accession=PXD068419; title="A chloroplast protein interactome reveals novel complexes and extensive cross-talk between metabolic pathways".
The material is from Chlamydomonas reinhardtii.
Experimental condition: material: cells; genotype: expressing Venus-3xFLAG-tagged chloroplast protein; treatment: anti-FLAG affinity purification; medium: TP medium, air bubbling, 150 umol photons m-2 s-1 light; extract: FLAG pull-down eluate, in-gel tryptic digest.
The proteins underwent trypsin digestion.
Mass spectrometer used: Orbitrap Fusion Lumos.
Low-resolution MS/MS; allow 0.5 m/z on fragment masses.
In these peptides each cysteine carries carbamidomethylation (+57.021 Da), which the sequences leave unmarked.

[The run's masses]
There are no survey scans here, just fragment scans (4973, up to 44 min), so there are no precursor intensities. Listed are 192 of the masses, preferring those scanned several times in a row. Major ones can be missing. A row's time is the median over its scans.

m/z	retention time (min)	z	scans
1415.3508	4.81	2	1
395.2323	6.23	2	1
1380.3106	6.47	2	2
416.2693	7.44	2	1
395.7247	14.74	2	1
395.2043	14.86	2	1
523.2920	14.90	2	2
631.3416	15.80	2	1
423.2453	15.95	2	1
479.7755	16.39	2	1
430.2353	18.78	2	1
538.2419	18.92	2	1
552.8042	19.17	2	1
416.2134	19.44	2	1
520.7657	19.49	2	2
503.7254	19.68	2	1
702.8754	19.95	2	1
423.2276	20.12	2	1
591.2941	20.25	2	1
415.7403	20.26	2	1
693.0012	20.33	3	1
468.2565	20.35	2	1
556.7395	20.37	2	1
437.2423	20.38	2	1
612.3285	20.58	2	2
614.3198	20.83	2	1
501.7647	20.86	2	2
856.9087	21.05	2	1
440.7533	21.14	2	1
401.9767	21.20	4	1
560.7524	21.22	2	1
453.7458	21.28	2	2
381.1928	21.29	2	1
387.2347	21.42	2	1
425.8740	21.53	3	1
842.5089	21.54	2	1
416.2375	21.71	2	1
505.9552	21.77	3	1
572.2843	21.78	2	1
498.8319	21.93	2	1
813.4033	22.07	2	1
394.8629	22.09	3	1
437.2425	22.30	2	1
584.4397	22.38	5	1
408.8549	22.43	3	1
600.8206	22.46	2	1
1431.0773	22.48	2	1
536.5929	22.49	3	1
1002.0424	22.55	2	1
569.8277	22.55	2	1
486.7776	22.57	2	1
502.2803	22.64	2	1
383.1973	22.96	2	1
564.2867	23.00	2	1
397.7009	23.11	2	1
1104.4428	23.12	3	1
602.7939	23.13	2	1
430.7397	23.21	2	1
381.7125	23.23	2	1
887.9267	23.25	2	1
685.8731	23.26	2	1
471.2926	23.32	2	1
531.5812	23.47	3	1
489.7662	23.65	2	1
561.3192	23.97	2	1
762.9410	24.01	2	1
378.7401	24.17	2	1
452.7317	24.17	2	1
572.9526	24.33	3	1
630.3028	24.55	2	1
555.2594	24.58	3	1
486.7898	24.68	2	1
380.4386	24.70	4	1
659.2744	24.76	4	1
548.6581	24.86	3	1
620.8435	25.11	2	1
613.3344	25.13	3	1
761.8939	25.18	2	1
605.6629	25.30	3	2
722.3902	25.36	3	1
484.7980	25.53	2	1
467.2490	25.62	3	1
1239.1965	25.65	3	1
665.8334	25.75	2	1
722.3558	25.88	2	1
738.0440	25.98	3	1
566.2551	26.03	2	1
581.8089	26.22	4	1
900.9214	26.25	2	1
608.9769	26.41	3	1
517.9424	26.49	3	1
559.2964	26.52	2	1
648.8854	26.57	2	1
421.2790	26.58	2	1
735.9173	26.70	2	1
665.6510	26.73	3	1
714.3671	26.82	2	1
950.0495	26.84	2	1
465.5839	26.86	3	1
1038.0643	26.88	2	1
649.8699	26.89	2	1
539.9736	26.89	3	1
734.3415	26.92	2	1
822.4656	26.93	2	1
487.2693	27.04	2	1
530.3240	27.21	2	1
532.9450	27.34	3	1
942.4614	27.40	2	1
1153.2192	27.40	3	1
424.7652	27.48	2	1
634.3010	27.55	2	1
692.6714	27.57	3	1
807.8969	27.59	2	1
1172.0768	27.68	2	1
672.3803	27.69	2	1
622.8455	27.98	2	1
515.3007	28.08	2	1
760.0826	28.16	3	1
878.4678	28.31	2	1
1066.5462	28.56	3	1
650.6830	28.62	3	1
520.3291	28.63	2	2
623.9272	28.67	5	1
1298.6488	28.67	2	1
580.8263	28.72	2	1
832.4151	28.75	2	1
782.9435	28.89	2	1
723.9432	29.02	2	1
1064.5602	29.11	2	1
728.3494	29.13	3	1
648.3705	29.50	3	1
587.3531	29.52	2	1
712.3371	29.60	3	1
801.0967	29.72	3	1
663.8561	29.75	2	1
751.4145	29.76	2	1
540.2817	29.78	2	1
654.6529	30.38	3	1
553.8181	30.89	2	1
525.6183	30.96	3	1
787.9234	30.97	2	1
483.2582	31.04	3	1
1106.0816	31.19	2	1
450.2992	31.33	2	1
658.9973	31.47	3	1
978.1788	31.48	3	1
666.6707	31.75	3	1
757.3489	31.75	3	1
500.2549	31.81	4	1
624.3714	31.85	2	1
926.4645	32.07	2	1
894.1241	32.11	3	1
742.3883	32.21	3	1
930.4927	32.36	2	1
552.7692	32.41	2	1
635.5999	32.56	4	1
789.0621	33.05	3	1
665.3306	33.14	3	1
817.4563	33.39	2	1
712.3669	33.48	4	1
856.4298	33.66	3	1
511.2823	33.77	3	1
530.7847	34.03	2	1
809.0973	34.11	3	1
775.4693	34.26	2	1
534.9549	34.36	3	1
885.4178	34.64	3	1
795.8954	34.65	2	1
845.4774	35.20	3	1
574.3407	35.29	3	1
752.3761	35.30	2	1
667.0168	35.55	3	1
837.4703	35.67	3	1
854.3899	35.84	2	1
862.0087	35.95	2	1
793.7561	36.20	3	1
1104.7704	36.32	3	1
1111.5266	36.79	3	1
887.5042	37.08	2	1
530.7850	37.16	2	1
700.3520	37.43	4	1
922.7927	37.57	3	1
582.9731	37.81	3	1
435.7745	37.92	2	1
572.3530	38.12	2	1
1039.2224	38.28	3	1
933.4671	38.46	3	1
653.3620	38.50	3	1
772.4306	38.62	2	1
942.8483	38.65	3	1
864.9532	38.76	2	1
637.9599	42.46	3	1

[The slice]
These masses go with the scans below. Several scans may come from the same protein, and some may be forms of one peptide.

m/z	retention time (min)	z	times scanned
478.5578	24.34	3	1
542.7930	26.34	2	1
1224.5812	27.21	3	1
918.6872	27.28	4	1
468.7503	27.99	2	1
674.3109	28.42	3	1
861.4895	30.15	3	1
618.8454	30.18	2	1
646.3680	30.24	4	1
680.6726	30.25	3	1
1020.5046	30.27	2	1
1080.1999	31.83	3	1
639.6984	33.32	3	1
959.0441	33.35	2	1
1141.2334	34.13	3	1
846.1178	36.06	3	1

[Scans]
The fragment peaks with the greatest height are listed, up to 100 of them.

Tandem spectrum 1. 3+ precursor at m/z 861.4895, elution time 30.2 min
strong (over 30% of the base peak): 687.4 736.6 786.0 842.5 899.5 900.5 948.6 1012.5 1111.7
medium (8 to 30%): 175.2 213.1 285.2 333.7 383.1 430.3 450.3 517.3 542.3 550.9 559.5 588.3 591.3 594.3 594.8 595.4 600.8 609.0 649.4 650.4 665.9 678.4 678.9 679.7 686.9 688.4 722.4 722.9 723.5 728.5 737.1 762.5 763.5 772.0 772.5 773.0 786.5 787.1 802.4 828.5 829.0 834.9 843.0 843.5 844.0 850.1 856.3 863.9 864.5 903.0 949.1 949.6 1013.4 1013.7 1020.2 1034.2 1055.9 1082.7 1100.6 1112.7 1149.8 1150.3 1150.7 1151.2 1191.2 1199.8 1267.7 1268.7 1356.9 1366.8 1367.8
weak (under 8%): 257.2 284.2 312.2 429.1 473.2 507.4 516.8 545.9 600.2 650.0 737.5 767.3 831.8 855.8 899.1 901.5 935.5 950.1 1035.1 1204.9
Marked peaks: 175.2 = y1; 517.3 = y5; 588.3 = y6; 687.4 = y7; 802.4 = y8; 899.5 = y9; 450.3 = y9 2+; 1012.5 = y10; 1111.7 = y11; 1267.7 = y13; 1366.8 = y14; 1149.8 = y23 2+; 285.2 = b3; 559.5 = b11 2+; 609.0 = b12 2+; 686.9 = b14 2+; 736.6 = b15 2+; 786.0 = b16 2+; 842.5 = b17 2+; 948.6 = b19 2+; 1204.9 = b25 2+; 1100.6 = b11-NH3; 257.2 = a3; 649.4 = b13-H2O 2+ or b6-NH3; 855.8 = p-H2O 3+; 688.4 = y7 isotope; 900.5 = y9 isotope; 1013.4 = y10 isotope; 1112.7 = y11 isotope; 1268.7 = y13 isotope; 1367.8 = y14 isotope
First choice: GARPQRLPPGSVVGVVLPDVAAAAER
Estimated confidence: very strong

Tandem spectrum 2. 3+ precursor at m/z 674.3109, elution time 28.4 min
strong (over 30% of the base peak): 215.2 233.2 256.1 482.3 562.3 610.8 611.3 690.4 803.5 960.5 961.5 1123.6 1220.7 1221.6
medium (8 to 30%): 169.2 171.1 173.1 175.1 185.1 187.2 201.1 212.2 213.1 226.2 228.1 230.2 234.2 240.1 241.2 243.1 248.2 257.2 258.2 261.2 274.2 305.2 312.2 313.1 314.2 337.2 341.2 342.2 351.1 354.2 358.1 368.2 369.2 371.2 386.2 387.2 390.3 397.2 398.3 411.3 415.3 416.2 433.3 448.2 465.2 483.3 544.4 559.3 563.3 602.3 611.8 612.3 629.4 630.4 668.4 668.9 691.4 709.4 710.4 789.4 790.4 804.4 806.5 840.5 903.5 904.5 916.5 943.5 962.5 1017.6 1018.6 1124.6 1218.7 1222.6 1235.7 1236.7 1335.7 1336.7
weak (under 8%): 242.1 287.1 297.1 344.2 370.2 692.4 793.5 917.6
Marked peaks: 175.1 = y1; 312.2 = y2; 411.3 = y3; 482.3 = y4; 629.4 = y5; 789.4 = y6; 903.5 = y7; 960.5 = y8; 1123.6 = y9; 562.3 = y9 2+; 1220.7 = y10; 610.8 = y10 2+; 1335.7 = y11; 173.1 = b2; 274.2 = b3; 387.2 = b4; 256.1 = b3-H2O; 369.2 = b4-H2O; 559.3 = a6; 483.3 = y4 isotope; 790.4 = y6 isotope; 904.5 = y7 isotope; 961.5 = y8 isotope; 1124.6 = y9 isotope; 1221.6 = y10 isotope; 1336.7 = y11 isotope
First choice: GDTLEAVDPYGNCFAVHR
Estimated confidence: very strong

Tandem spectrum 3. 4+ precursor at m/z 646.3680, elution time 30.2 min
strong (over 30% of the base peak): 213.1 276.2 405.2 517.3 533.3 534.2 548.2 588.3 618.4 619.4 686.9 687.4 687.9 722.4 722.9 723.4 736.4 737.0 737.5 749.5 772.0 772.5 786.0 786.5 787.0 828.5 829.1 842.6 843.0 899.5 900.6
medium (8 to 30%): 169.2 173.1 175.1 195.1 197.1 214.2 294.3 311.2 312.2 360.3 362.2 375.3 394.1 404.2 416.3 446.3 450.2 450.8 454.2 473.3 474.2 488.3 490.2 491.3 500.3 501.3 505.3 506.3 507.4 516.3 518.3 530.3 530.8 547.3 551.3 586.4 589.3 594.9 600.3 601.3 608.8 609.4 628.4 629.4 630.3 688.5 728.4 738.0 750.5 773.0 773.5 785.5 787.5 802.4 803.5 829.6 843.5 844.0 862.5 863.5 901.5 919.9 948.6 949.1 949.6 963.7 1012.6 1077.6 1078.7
Same neutral mass as scan 1, in a different charge state and at about the same time. Recurring here: scan 1's b17 2+, b19 2+, y1, y5, y6, y7, y8 and y9.
Marked peaks: 175.1 = y1; 375.3 = y3; 446.3 = y4; 517.3 = y5; 588.3 = y6; 687.4 = y7; 802.4 = y8; 899.5 = y9; 608.8 = b12 2+; 686.9 = b14 2+; 736.4 = b15 2+; 786.0 = b16 2+; 842.6 = b17 2+; 948.6 = b19 2+; 500.3 = y5-NH3; 1012.6 = y10 or b10-H2O; 589.3 = y6 isotope; 803.5 = y8 isotope; 900.6 = y9 isotope
First choice: GARPQRLPPGSVVGVVLPDVAAAAER
Estimated confidence: very strong

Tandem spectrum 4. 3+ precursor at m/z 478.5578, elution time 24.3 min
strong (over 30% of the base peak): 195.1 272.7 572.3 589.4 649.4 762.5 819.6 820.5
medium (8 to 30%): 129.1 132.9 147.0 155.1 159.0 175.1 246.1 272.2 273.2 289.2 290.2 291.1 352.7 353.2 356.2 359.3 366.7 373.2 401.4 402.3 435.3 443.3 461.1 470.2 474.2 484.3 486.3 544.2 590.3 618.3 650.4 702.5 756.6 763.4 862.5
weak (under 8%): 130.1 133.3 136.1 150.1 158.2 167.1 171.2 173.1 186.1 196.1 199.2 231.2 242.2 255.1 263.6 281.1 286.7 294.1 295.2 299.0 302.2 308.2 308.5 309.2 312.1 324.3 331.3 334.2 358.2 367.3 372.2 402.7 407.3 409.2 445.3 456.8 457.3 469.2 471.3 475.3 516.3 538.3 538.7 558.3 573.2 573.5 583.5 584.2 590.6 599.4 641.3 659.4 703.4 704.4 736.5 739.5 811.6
Marked peaks: 175.1 = y1; 359.3 = y3; 474.2 = y4; 589.4 = y5; 295.2 = y5 2+; 702.5 = y6; 862.5 = y7; 272.2 = b2; 435.3 = b3; 572.3 = b4; 366.7 = b5 2+; 158.2 = y1-NH3; 457.3 = y4-NH3; 136.1 = imm Y; 475.3 = y4 isotope; 573.2 = b4 isotope; 590.3 = y5 isotope; 703.4 = y6 isotope
First choice: DRYHCLDDALR
Estimated confidence: very strong

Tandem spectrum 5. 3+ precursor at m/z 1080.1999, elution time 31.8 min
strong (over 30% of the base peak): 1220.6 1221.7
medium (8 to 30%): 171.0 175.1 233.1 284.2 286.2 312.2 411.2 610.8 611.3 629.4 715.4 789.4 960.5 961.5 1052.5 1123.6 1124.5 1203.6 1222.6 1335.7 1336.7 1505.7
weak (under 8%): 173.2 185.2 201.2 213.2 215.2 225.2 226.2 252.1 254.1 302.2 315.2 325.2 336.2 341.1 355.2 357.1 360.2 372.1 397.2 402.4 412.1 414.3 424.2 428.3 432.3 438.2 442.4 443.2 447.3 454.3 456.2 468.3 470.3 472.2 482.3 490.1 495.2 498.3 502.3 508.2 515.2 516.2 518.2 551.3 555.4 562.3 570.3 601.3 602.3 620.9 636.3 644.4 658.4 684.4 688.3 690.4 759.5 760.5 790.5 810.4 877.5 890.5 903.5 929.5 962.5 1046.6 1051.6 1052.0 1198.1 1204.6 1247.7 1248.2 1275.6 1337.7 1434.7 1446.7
Relative to scan 2, this peptide measures about 1217.67 Da heavier. Recurring here: scan 2's y6, y7, y8, y9, y9 2+, y10, y10 2+ and y11.
Marked peaks: 175.1 = y1; 312.2 = y2; 411.2 = y3; 482.3 = y4; 629.4 = y5; 789.4 = y6; 903.5 = y7; 960.5 = y8; 1123.6 = y9; 562.3 = y9 2+; 1220.6 = y10; 610.8 = y10 2+; 1335.7 = y11; 1434.7 = y12; 1505.7 = y13; 284.2 = b3; 555.4 = b6; 1203.6 = y10-NH3; 171.0 = b2 or b4 2+; 790.5 = y6 isotope; 961.5 = y8 isotope; 1124.5 = y9 isotope; 1204.6 = y10-NH3 isotope; 1221.7 = y10 isotope; 1336.7 = y11 isotope
First choice: GLLGDVSLTYAKGDTLEAVDPYGNCFAVHR
Estimated confidence: very strong

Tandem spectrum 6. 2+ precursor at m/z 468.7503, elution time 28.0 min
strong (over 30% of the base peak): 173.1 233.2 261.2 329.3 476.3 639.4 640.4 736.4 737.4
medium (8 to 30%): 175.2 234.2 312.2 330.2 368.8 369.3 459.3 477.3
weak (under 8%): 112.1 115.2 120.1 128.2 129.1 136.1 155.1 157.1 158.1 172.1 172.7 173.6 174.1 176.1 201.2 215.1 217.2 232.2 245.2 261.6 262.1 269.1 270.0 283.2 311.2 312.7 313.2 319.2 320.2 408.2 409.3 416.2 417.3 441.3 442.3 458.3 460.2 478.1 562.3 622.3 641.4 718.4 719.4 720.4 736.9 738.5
Marked peaks: 175.2 = y1; 232.2 = y2; 329.3 = y3; 476.3 = y4; 639.4 = y5; 736.4 = y6; 368.8 = y6 2+; 201.2 = b2; 158.1 = y1-NH3; 311.2 = y3-H2O; 312.2 = y3-NH3; 458.3 = y4-H2O; 459.3 = y4-NH3; 719.4 = y6-NH3; 173.1 = a2; 120.1 = imm F; 136.1 = imm Y; 460.2 = y4-NH3 isotope; 477.3 = y4 isotope; 640.4 = y5 isotope; 720.4 = y6-NH3 isotope
First choice: SLPYFPGR
Estimated confidence: very strong

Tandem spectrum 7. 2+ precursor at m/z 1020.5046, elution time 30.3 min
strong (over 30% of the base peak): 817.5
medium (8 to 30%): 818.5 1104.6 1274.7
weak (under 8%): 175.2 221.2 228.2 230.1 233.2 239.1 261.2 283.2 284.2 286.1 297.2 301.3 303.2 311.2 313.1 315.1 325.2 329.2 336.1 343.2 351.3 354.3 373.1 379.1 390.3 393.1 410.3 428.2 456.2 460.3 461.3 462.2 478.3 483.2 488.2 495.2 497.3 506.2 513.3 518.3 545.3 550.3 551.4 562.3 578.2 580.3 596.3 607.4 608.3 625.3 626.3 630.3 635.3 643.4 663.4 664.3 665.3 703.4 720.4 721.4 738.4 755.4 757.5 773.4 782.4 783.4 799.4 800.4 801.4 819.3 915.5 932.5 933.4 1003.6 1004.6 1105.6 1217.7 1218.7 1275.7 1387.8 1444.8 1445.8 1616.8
Marked peaks: 175.2 = y1; 461.3 = y4; 562.3 = y5; 720.4 = y7; 817.5 = y8; 932.5 = y9; 1003.6 = y10; 1104.6 = y11; 1217.7 = y12; 1274.7 = y13; 1444.8 = y15; 261.2 = b2; 799.4 = y8-H2O; 800.4 = y8-NH3; 233.2 = a2; 625.3 = a6; 462.2 = y4 isotope; 801.4 = y8-NH3 isotope; 818.5 = y8 isotope; 933.4 = y9 isotope; 1004.6 = y10 isotope; 1105.6 = y11 isotope; 1218.7 = y12 isotope; 1275.7 = y13 isotope; 1445.8 = y15 isotope
First choice: LFYGDGLGLTADPGTTASQR
Estimated confidence: very strong

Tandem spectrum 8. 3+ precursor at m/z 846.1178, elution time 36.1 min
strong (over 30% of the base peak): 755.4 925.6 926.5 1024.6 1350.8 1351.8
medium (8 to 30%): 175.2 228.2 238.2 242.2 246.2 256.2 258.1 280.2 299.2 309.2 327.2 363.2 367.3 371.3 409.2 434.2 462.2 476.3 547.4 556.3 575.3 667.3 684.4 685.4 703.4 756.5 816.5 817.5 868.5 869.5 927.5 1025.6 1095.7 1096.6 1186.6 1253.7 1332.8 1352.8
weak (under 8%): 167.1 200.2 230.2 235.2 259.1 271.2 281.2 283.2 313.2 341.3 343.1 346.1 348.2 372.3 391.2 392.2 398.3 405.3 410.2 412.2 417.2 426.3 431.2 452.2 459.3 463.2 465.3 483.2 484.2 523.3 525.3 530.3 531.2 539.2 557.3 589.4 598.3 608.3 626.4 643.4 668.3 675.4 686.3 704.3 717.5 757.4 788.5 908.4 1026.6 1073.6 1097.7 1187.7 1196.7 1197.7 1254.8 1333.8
Marked peaks: 175.2 = y1; 246.2 = y2; 409.2 = y3; 556.3 = y4; 684.4 = y5; 755.4 = y6; 868.5 = y7; 925.6 = y8; 1024.6 = y9; 1095.7 = y10; 1196.7 = y11; 1253.7 = y12; 1350.8 = y13; 228.2 = b3; 299.2 = b4; 462.2 = b5; 575.3 = b6; 703.4 = b7; 816.5 = b8; 1073.6 = b10; 1186.6 = b11; 200.2 = a3; 271.2 = a4; 434.2 = a5; 547.4 = a6; 788.5 = a8; 463.2 = b5 isotope; 704.3 = b7 isotope; 756.5 = y6 isotope; 817.5 = b8 isotope; 869.5 = y7 isotope; 926.5 = y8 isotope; 1025.6 = y9 isotope; 1096.6 = y10 isotope; 1187.7 = b11 isotope; 1197.7 = y11 isotope; 1254.8 = y12 isotope; 1351.8 = y13 isotope
First choice: AGVAYLQLPCLPGTAVGIAQFYAR
Estimated confidence: very strong

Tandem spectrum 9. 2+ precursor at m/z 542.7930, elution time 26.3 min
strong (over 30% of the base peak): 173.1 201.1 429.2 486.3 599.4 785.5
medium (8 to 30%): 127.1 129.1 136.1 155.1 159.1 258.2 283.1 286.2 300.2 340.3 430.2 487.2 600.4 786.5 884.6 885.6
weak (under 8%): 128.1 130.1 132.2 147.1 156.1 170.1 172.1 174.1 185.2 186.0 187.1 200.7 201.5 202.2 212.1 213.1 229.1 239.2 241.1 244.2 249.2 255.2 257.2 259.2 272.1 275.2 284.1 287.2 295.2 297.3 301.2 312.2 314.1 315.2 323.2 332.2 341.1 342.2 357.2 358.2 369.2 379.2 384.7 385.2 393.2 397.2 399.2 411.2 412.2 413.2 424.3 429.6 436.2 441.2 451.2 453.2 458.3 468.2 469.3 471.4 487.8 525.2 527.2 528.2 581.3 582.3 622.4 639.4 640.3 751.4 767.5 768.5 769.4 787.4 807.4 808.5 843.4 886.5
Marked peaks: 147.1 = y1; 275.2 = y2; 332.2 = y3; 429.2 = y4; 599.4 = y6; 785.5 = y7; 884.6 = y8; 201.1 = b2; 300.2 = b3; 129.1 = y1-H2O; 257.2 = y2-H2O; 258.2 = y2-NH3; 315.2 = y3-NH3; 412.2 = y4-NH3; 768.5 = y7-NH3; 283.1 = b3-NH3; 468.2 = b4-H2O; 173.1 = a2; 272.1 = a3; 458.3 = a4; 486.3 = y5 or b4; 159.1 = imm W; 600.4 = y6 isotope; 769.4 = y7-NH3 isotope; 786.5 = y7 isotope; 885.6 = y8 isotope
First choice: AEVWLGPGQK
Estimated confidence: very strong

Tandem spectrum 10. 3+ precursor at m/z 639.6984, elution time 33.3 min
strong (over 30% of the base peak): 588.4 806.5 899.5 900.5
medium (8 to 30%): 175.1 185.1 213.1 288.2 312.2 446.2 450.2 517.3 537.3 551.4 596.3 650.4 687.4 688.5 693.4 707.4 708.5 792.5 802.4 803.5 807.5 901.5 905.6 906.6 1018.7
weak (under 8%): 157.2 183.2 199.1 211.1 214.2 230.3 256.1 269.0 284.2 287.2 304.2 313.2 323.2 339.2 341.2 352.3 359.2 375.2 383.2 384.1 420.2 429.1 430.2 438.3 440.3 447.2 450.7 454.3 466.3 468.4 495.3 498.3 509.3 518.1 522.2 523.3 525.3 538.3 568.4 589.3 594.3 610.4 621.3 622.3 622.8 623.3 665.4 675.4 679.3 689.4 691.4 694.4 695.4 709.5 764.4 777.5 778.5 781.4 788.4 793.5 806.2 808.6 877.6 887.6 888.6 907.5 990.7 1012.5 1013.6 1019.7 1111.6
Relative to scan 3, the neutral mass is about 665.37 Da lighter. Shared peaks include scan 3's y1, y3, y4, y5, y6, y7, y8 and y9.
Marked peaks: 175.1 = y1; 304.2 = y2; 375.2 = y3; 446.2 = y4; 517.3 = y5; 588.4 = y6; 687.4 = y7; 802.4 = y8; 899.5 = y9; 450.2 = y9 2+; 1012.5 = y10; 1111.6 = y11; 211.1 = b2; 551.4 = b6; 650.4 = b7; 707.4 = b8; 806.5 = b9; 905.6 = b10; 1018.7 = b11; 157.2 = y1-H2O; 887.6 = b10-H2O; 589.3 = y6 isotope; 688.5 = y7 isotope; 708.5 = b8 isotope; 900.5 = y9 isotope; 906.6 = b10 isotope; 1013.6 = y10 isotope; 1019.7 = b11 isotope
First choice: LPPGSVVGVVLPDVAAAAER
Estimated confidence: very strong

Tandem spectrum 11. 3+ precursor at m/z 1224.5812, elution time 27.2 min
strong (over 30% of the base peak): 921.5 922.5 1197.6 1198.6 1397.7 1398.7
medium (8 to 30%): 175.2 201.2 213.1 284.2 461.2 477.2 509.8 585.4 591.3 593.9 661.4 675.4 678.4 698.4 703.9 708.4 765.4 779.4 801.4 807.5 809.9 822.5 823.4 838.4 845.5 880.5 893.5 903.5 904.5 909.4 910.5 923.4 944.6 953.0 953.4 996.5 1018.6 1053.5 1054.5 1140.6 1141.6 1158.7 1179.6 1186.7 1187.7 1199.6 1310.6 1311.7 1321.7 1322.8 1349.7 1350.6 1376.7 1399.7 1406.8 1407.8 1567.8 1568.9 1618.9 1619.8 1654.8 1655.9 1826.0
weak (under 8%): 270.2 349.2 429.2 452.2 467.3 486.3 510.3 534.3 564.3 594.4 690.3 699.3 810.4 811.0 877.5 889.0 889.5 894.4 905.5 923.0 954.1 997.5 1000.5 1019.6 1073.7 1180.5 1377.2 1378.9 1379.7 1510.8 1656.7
Marked peaks: 175.2 = y1; 349.2 = y3; 591.3 = y7; 678.4 = y8; 765.4 = y9; 822.5 = y10; 909.4 = y11; 996.5 = y12; 1053.5 = y13; 1140.6 = y14; 1197.6 = y15; 1310.6 = y16; 1397.7 = y17; 1510.8 = y18; 1567.8 = y19; 1654.8 = y20; 708.4 = b6; 807.5 = b7; 921.5 = b8; 1018.6 = b9; 509.8 = b9 2+; 1186.7 = b11; 593.9 = b11 2+; 1349.7 = b12; 675.4 = b12 2+; 1406.8 = b13; 703.9 = b13 2+; 1618.9 = b15; 809.9 = b15 2+; 845.5 = b16 2+; 889.0 = b17 2+; 953.0 = b19 2+; 661.4 = y8-NH3; 1179.6 = y15-H2O; 1379.7 = y17-H2O; 903.5 = b8-H2O; 201.2 = a2; 467.3 = a4; 1158.7 = a11; 1321.7 = a12; 1378.9 = a13; 477.2 = y5 or b4-H2O; 823.4 = y10 isotope; 910.5 = y11 isotope; 922.5 = b8 isotope; 997.5 = y12 isotope; 1019.6 = b9 isotope; 1054.5 = y13 isotope; 1141.6 = y14 isotope; 1187.7 = b11 isotope; 1198.6 = y15 isotope; 1311.7 = y16 isotope; 1350.6 = b12 isotope; 1398.7 = y17 isotope; 1407.8 = b13 isotope; 1568.9 = y19 isotope; 1619.8 = b15 isotope; 1655.9 = y20 isotope
First choice: EVEHGRVNPPAYGPDASAGLSGLSLGSGSSGSSGGGASSR
Estimated confidence: very strong

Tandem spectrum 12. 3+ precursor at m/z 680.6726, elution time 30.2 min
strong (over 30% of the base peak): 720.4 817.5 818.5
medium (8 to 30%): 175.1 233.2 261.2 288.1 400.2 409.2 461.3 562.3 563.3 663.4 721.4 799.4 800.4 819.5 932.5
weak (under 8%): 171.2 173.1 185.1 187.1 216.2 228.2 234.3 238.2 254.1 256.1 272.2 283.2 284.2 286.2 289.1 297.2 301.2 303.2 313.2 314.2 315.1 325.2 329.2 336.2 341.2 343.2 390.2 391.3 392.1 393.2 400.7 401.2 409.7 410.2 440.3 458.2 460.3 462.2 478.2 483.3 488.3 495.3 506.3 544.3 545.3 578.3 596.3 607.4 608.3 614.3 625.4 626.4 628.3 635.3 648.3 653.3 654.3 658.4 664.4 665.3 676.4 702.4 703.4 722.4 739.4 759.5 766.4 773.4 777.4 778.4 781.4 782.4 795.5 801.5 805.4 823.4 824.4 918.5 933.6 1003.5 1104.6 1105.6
The same neutral mass as scan 7, at another charge and at about the same time. Recurring here: that scan's y1, y4, y5, y7, y8, y9, y10 and y11.
Marked peaks: 175.1 = y1; 303.2 = y2; 390.2 = y3; 461.3 = y4; 562.3 = y5; 663.4 = y6; 720.4 = y7; 817.5 = y8; 409.2 = y8 2+; 932.5 = y9; 1003.5 = y10; 1104.6 = y11; 261.2 = b2; 596.3 = b5; 653.3 = b6; 766.4 = b7; 823.4 = b8; 702.4 = y7-H2O; 799.4 = y8-H2O; 578.3 = b5-H2O; 635.3 = b6-H2O; 805.4 = b8-H2O; 233.2 = a2; 462.2 = y4 isotope; 563.3 = y5 isotope; 664.4 = y6 isotope; 721.4 = y7 isotope; 818.5 = y8 isotope; 824.4 = b8 isotope; 1105.6 = y11 isotope
First choice: LFYGDGLGLTADPGTTASQR
Estimated confidence: very strong

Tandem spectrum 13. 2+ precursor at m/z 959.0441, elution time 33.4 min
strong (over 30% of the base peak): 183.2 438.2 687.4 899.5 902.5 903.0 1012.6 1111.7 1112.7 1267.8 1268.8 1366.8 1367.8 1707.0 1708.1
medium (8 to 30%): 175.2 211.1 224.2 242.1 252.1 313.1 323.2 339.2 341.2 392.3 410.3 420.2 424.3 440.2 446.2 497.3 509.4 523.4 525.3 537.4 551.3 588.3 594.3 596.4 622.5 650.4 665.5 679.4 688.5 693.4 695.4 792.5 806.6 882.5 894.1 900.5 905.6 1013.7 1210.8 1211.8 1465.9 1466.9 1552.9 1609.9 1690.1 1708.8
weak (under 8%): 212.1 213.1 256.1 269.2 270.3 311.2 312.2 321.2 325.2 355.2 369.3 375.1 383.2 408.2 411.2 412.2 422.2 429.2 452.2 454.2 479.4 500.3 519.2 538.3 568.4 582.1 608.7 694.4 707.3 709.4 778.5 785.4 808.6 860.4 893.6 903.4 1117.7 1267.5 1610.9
Same neutral mass as scan 10, at another charge and at about the same time. The peaks in common include scan 10's b10, y1, y4, y6, y7, y9, y10 and y11.
Marked peaks: 175.2 = y1; 446.2 = y4; 588.3 = y6; 687.4 = y7; 899.5 = y9; 1012.6 = y10; 1111.7 = y11; 1210.8 = y12; 1267.8 = y13; 1366.8 = y14; 1465.9 = y15; 1552.9 = y16; 1609.9 = y17; 1707.0 = y18; 902.5 = y19 2+; 211.1 = b2; 452.2 = b5; 551.3 = b6; 650.4 = b7; 707.3 = b8; 806.6 = b9; 905.6 = b10; 429.2 = y4-NH3; 500.3 = y5-NH3; 785.4 = y8-NH3; 882.5 = y9-NH3; 1690.1 = y18-NH3; 893.6 = y19-H2O 2+; 183.2 = a2; 424.3 = a5; 523.4 = a6; 622.5 = a7; 679.4 = a8; 778.5 = a9; 688.5 = y7 isotope; 900.5 = y9 isotope; 1013.7 = y10 isotope; 1112.7 = y11 isotope; 1211.8 = y12 isotope; 1268.8 = y13 isotope; 1367.8 = y14 isotope; 1466.9 = y15 isotope; 1610.9 = y17 isotope; 1708.1 = y18 isotope
First choice: LPPGSVVGVVLPDVAAAAER
Estimated confidence: very strong

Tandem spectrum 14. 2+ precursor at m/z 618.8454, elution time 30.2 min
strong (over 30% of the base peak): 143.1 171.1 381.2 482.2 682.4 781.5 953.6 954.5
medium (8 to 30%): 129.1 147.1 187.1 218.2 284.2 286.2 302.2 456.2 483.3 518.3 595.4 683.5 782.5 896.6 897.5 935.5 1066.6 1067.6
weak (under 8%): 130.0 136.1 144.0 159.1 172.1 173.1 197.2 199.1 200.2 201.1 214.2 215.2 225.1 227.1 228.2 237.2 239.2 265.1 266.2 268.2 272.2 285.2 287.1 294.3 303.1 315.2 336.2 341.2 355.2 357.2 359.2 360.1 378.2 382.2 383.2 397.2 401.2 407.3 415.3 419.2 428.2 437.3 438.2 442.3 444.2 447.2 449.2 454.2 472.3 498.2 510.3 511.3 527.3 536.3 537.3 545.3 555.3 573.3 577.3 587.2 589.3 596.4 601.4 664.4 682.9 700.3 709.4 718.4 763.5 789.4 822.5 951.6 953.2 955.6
Marked peaks: 147.1 = y1; 218.2 = y2; 381.2 = y3; 482.2 = y4; 595.4 = y5; 682.4 = y6; 781.5 = y7; 896.6 = y8; 953.6 = y9; 1066.6 = y10; 171.1 = b2; 284.2 = b3; 341.2 = b4; 456.2 = b5; 555.3 = b6; 129.1 = y1-H2O; 201.1 = y2-NH3; 577.3 = y5-H2O; 664.4 = y6-H2O; 763.5 = y7-H2O; 935.5 = y9-H2O; 438.2 = b5-H2O; 537.3 = b6-H2O; 143.1 = a2; 428.2 = a5; 136.1 = imm Y; 382.2 = y3 isotope; 483.3 = y4 isotope; 596.4 = y5 isotope; 782.5 = y7 isotope; 897.5 = y8 isotope; 954.5 = y9 isotope; 1067.6 = y10 isotope
First choice: GLLGDVSLTYAK
Estimated confidence: very strong

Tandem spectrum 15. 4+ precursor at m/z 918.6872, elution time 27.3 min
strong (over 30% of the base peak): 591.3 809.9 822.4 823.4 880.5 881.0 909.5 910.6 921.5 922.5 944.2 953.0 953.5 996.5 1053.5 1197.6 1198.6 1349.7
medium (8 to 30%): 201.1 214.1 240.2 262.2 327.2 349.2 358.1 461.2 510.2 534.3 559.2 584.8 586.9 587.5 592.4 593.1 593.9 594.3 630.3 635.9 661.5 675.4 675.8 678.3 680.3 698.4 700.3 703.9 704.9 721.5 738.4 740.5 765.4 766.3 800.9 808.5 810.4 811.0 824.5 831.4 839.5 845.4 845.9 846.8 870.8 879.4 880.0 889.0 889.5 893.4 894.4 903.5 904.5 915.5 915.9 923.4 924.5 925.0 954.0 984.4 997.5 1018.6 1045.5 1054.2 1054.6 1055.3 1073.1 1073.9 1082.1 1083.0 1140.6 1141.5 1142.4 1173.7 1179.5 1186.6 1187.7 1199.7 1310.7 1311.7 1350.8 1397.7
The same neutral mass as scan 11, in a different charge state and at about the same time. The peaks in common include that scan's y9, y10, y11, y12, y13, y14, y15 and y17.
Marked peaks: 262.2 = y2; 349.2 = y3; 534.3 = y6; 591.3 = y7; 678.3 = y8; 765.4 = y9; 822.4 = y10; 909.5 = y11; 996.5 = y12; 1053.5 = y13; 1140.6 = y14; 1197.6 = y15; 1397.7 = y17; 921.5 = b8; 1018.6 = b9; 1186.6 = b11; 593.9 = b11 2+; 1349.7 = b12; 675.4 = b12 2+; 703.9 = b13 2+; 809.9 = b15 2+; 889.0 = b17 2+; 953.0 = b19 2+; 1179.5 = y15-H2O; 903.5 = b8-H2O; 201.1 = a2; 910.6 = y11 isotope; 922.5 = b8 isotope; 997.5 = y12 isotope; 1141.5 = y14 isotope; 1198.6 = y15 isotope; 1350.8 = b12 isotope
First choice: EVEHGRVNPPAYGPDASAGLSGLSLGSGSSGSSGGGASSR
Estimated confidence: very strong

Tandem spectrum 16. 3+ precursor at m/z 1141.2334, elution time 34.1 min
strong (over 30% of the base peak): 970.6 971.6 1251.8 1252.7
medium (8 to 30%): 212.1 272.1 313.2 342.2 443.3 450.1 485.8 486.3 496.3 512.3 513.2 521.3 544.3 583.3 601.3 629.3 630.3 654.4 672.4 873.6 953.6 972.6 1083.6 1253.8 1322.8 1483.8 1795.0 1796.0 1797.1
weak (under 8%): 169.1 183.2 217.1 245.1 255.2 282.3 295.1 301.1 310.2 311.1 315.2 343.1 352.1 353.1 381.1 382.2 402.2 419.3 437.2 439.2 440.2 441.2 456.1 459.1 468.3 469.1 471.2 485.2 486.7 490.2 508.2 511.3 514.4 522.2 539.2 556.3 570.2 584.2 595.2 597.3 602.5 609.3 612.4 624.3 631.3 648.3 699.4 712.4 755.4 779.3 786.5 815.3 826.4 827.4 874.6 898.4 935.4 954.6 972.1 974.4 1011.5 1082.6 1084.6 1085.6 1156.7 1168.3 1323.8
Marked peaks: 272.1 = y2; 419.3 = y3; 629.3 = y5; 315.2 = y5 2+; 873.6 = y7; 437.2 = y7 2+; 970.6 = y8; 485.8 = y8 2+; 1083.6 = y9; 1251.8 = y11; 1322.8 = y12; 1795.0 = y16; 301.1 = b4; 459.1 = b6; 601.3 = b8; 672.4 = b9; 255.2 = y2-NH3; 612.4 = y5-NH3; 953.6 = y8-NH3; 212.1 = b3-H2O; 441.2 = b6-H2O; 512.3 = b7-H2O; 583.3 = b8-H2O; 654.4 = b9-H2O; 826.4 = b11-H2O; 630.3 = y5 isotope; 874.6 = y7 isotope; 954.6 = y8-NH3 isotope; 971.6 = y8 isotope; 1084.6 = y9 isotope; 1252.7 = y11 isotope; 1796.0 = y16 isotope
First choice: ASAATGAAAATASSPPDASAPSQCAPALPPFPLFPR
Estimated confidence: strong

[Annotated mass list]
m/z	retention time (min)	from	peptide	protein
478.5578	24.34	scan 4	DRYHCLDDALR	VOC domain-containing protein (A0A2K3DEY0)
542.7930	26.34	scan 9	AEVWLGPGQK	VOC domain-containing protein (A0A2K3DEY0)
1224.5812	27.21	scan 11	EVEHGRVNPPAYGPDASAGLSGLSLGSGSSGSSGGGASSR	VOC domain-containing protein (A0A2K3DEY0)
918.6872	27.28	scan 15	EVEHGRVNPPAYGPDASAGLSGLSLGSGSSGSSGGGASSR	VOC domain-containing protein (A0A2K3DEY0)
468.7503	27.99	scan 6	SLPYFPGR	VOC domain-containing protein (A0A2K3DEY0)
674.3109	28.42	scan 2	GDTLEAVDPYGNCFAVHR	VOC domain-containing protein (A0A2K3DEY0)
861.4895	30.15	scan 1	GARPQRLPPGSVVGVVLPDVAAAAER	VOC domain-containing protein (A0A2K3DEY0)
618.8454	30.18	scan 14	GLLGDVSLTYAK	VOC domain-containing protein (A0A2K3DEY0)
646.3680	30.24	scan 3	GARPQRLPPGSVVGVVLPDVAAAAER	VOC domain-containing protein (A0A2K3DEY0)
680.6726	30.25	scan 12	LFYGDGLGLTADPGTTASQR	VOC domain-containing protein (A0A2K3DEY0)
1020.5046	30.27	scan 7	LFYGDGLGLTADPGTTASQR	VOC domain-containing protein (A0A2K3DEY0)
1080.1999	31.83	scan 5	GLLGDVSLTYAKGDTLEAVDPYGNCFAVHR	VOC domain-containing protein (A0A2K3DEY0)
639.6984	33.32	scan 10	LPPGSVVGVVLPDVAAAAER	VOC domain-containing protein (A0A2K3DEY0)
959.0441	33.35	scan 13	LPPGSVVGVVLPDVAAAAER	VOC domain-containing protein (A0A2K3DEY0)
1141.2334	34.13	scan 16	ASAATGAAAATASSPPDASAPSQCAPALPPFPLFPR	VOC domain-containing protein (A0A2K3DEY0)
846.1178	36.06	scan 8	AGVAYLQLPCLPGTAVGIAQFYAR	VOC domain-containing protein (A0A2K3DEY0)

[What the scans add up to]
- Scans 1, 2, 3, 4, 5, 6, 7, 8, 9, 10, 11, 12, 13, 14, 15 and 16: 12 peptides of VOC domain-containing protein (CHLRE_09g400293v5, A0A2K3DEY0). These scans cover residues 12-87, 129-148, 168-193, 199-260, 338-347 and 402-412 of its 491 residues.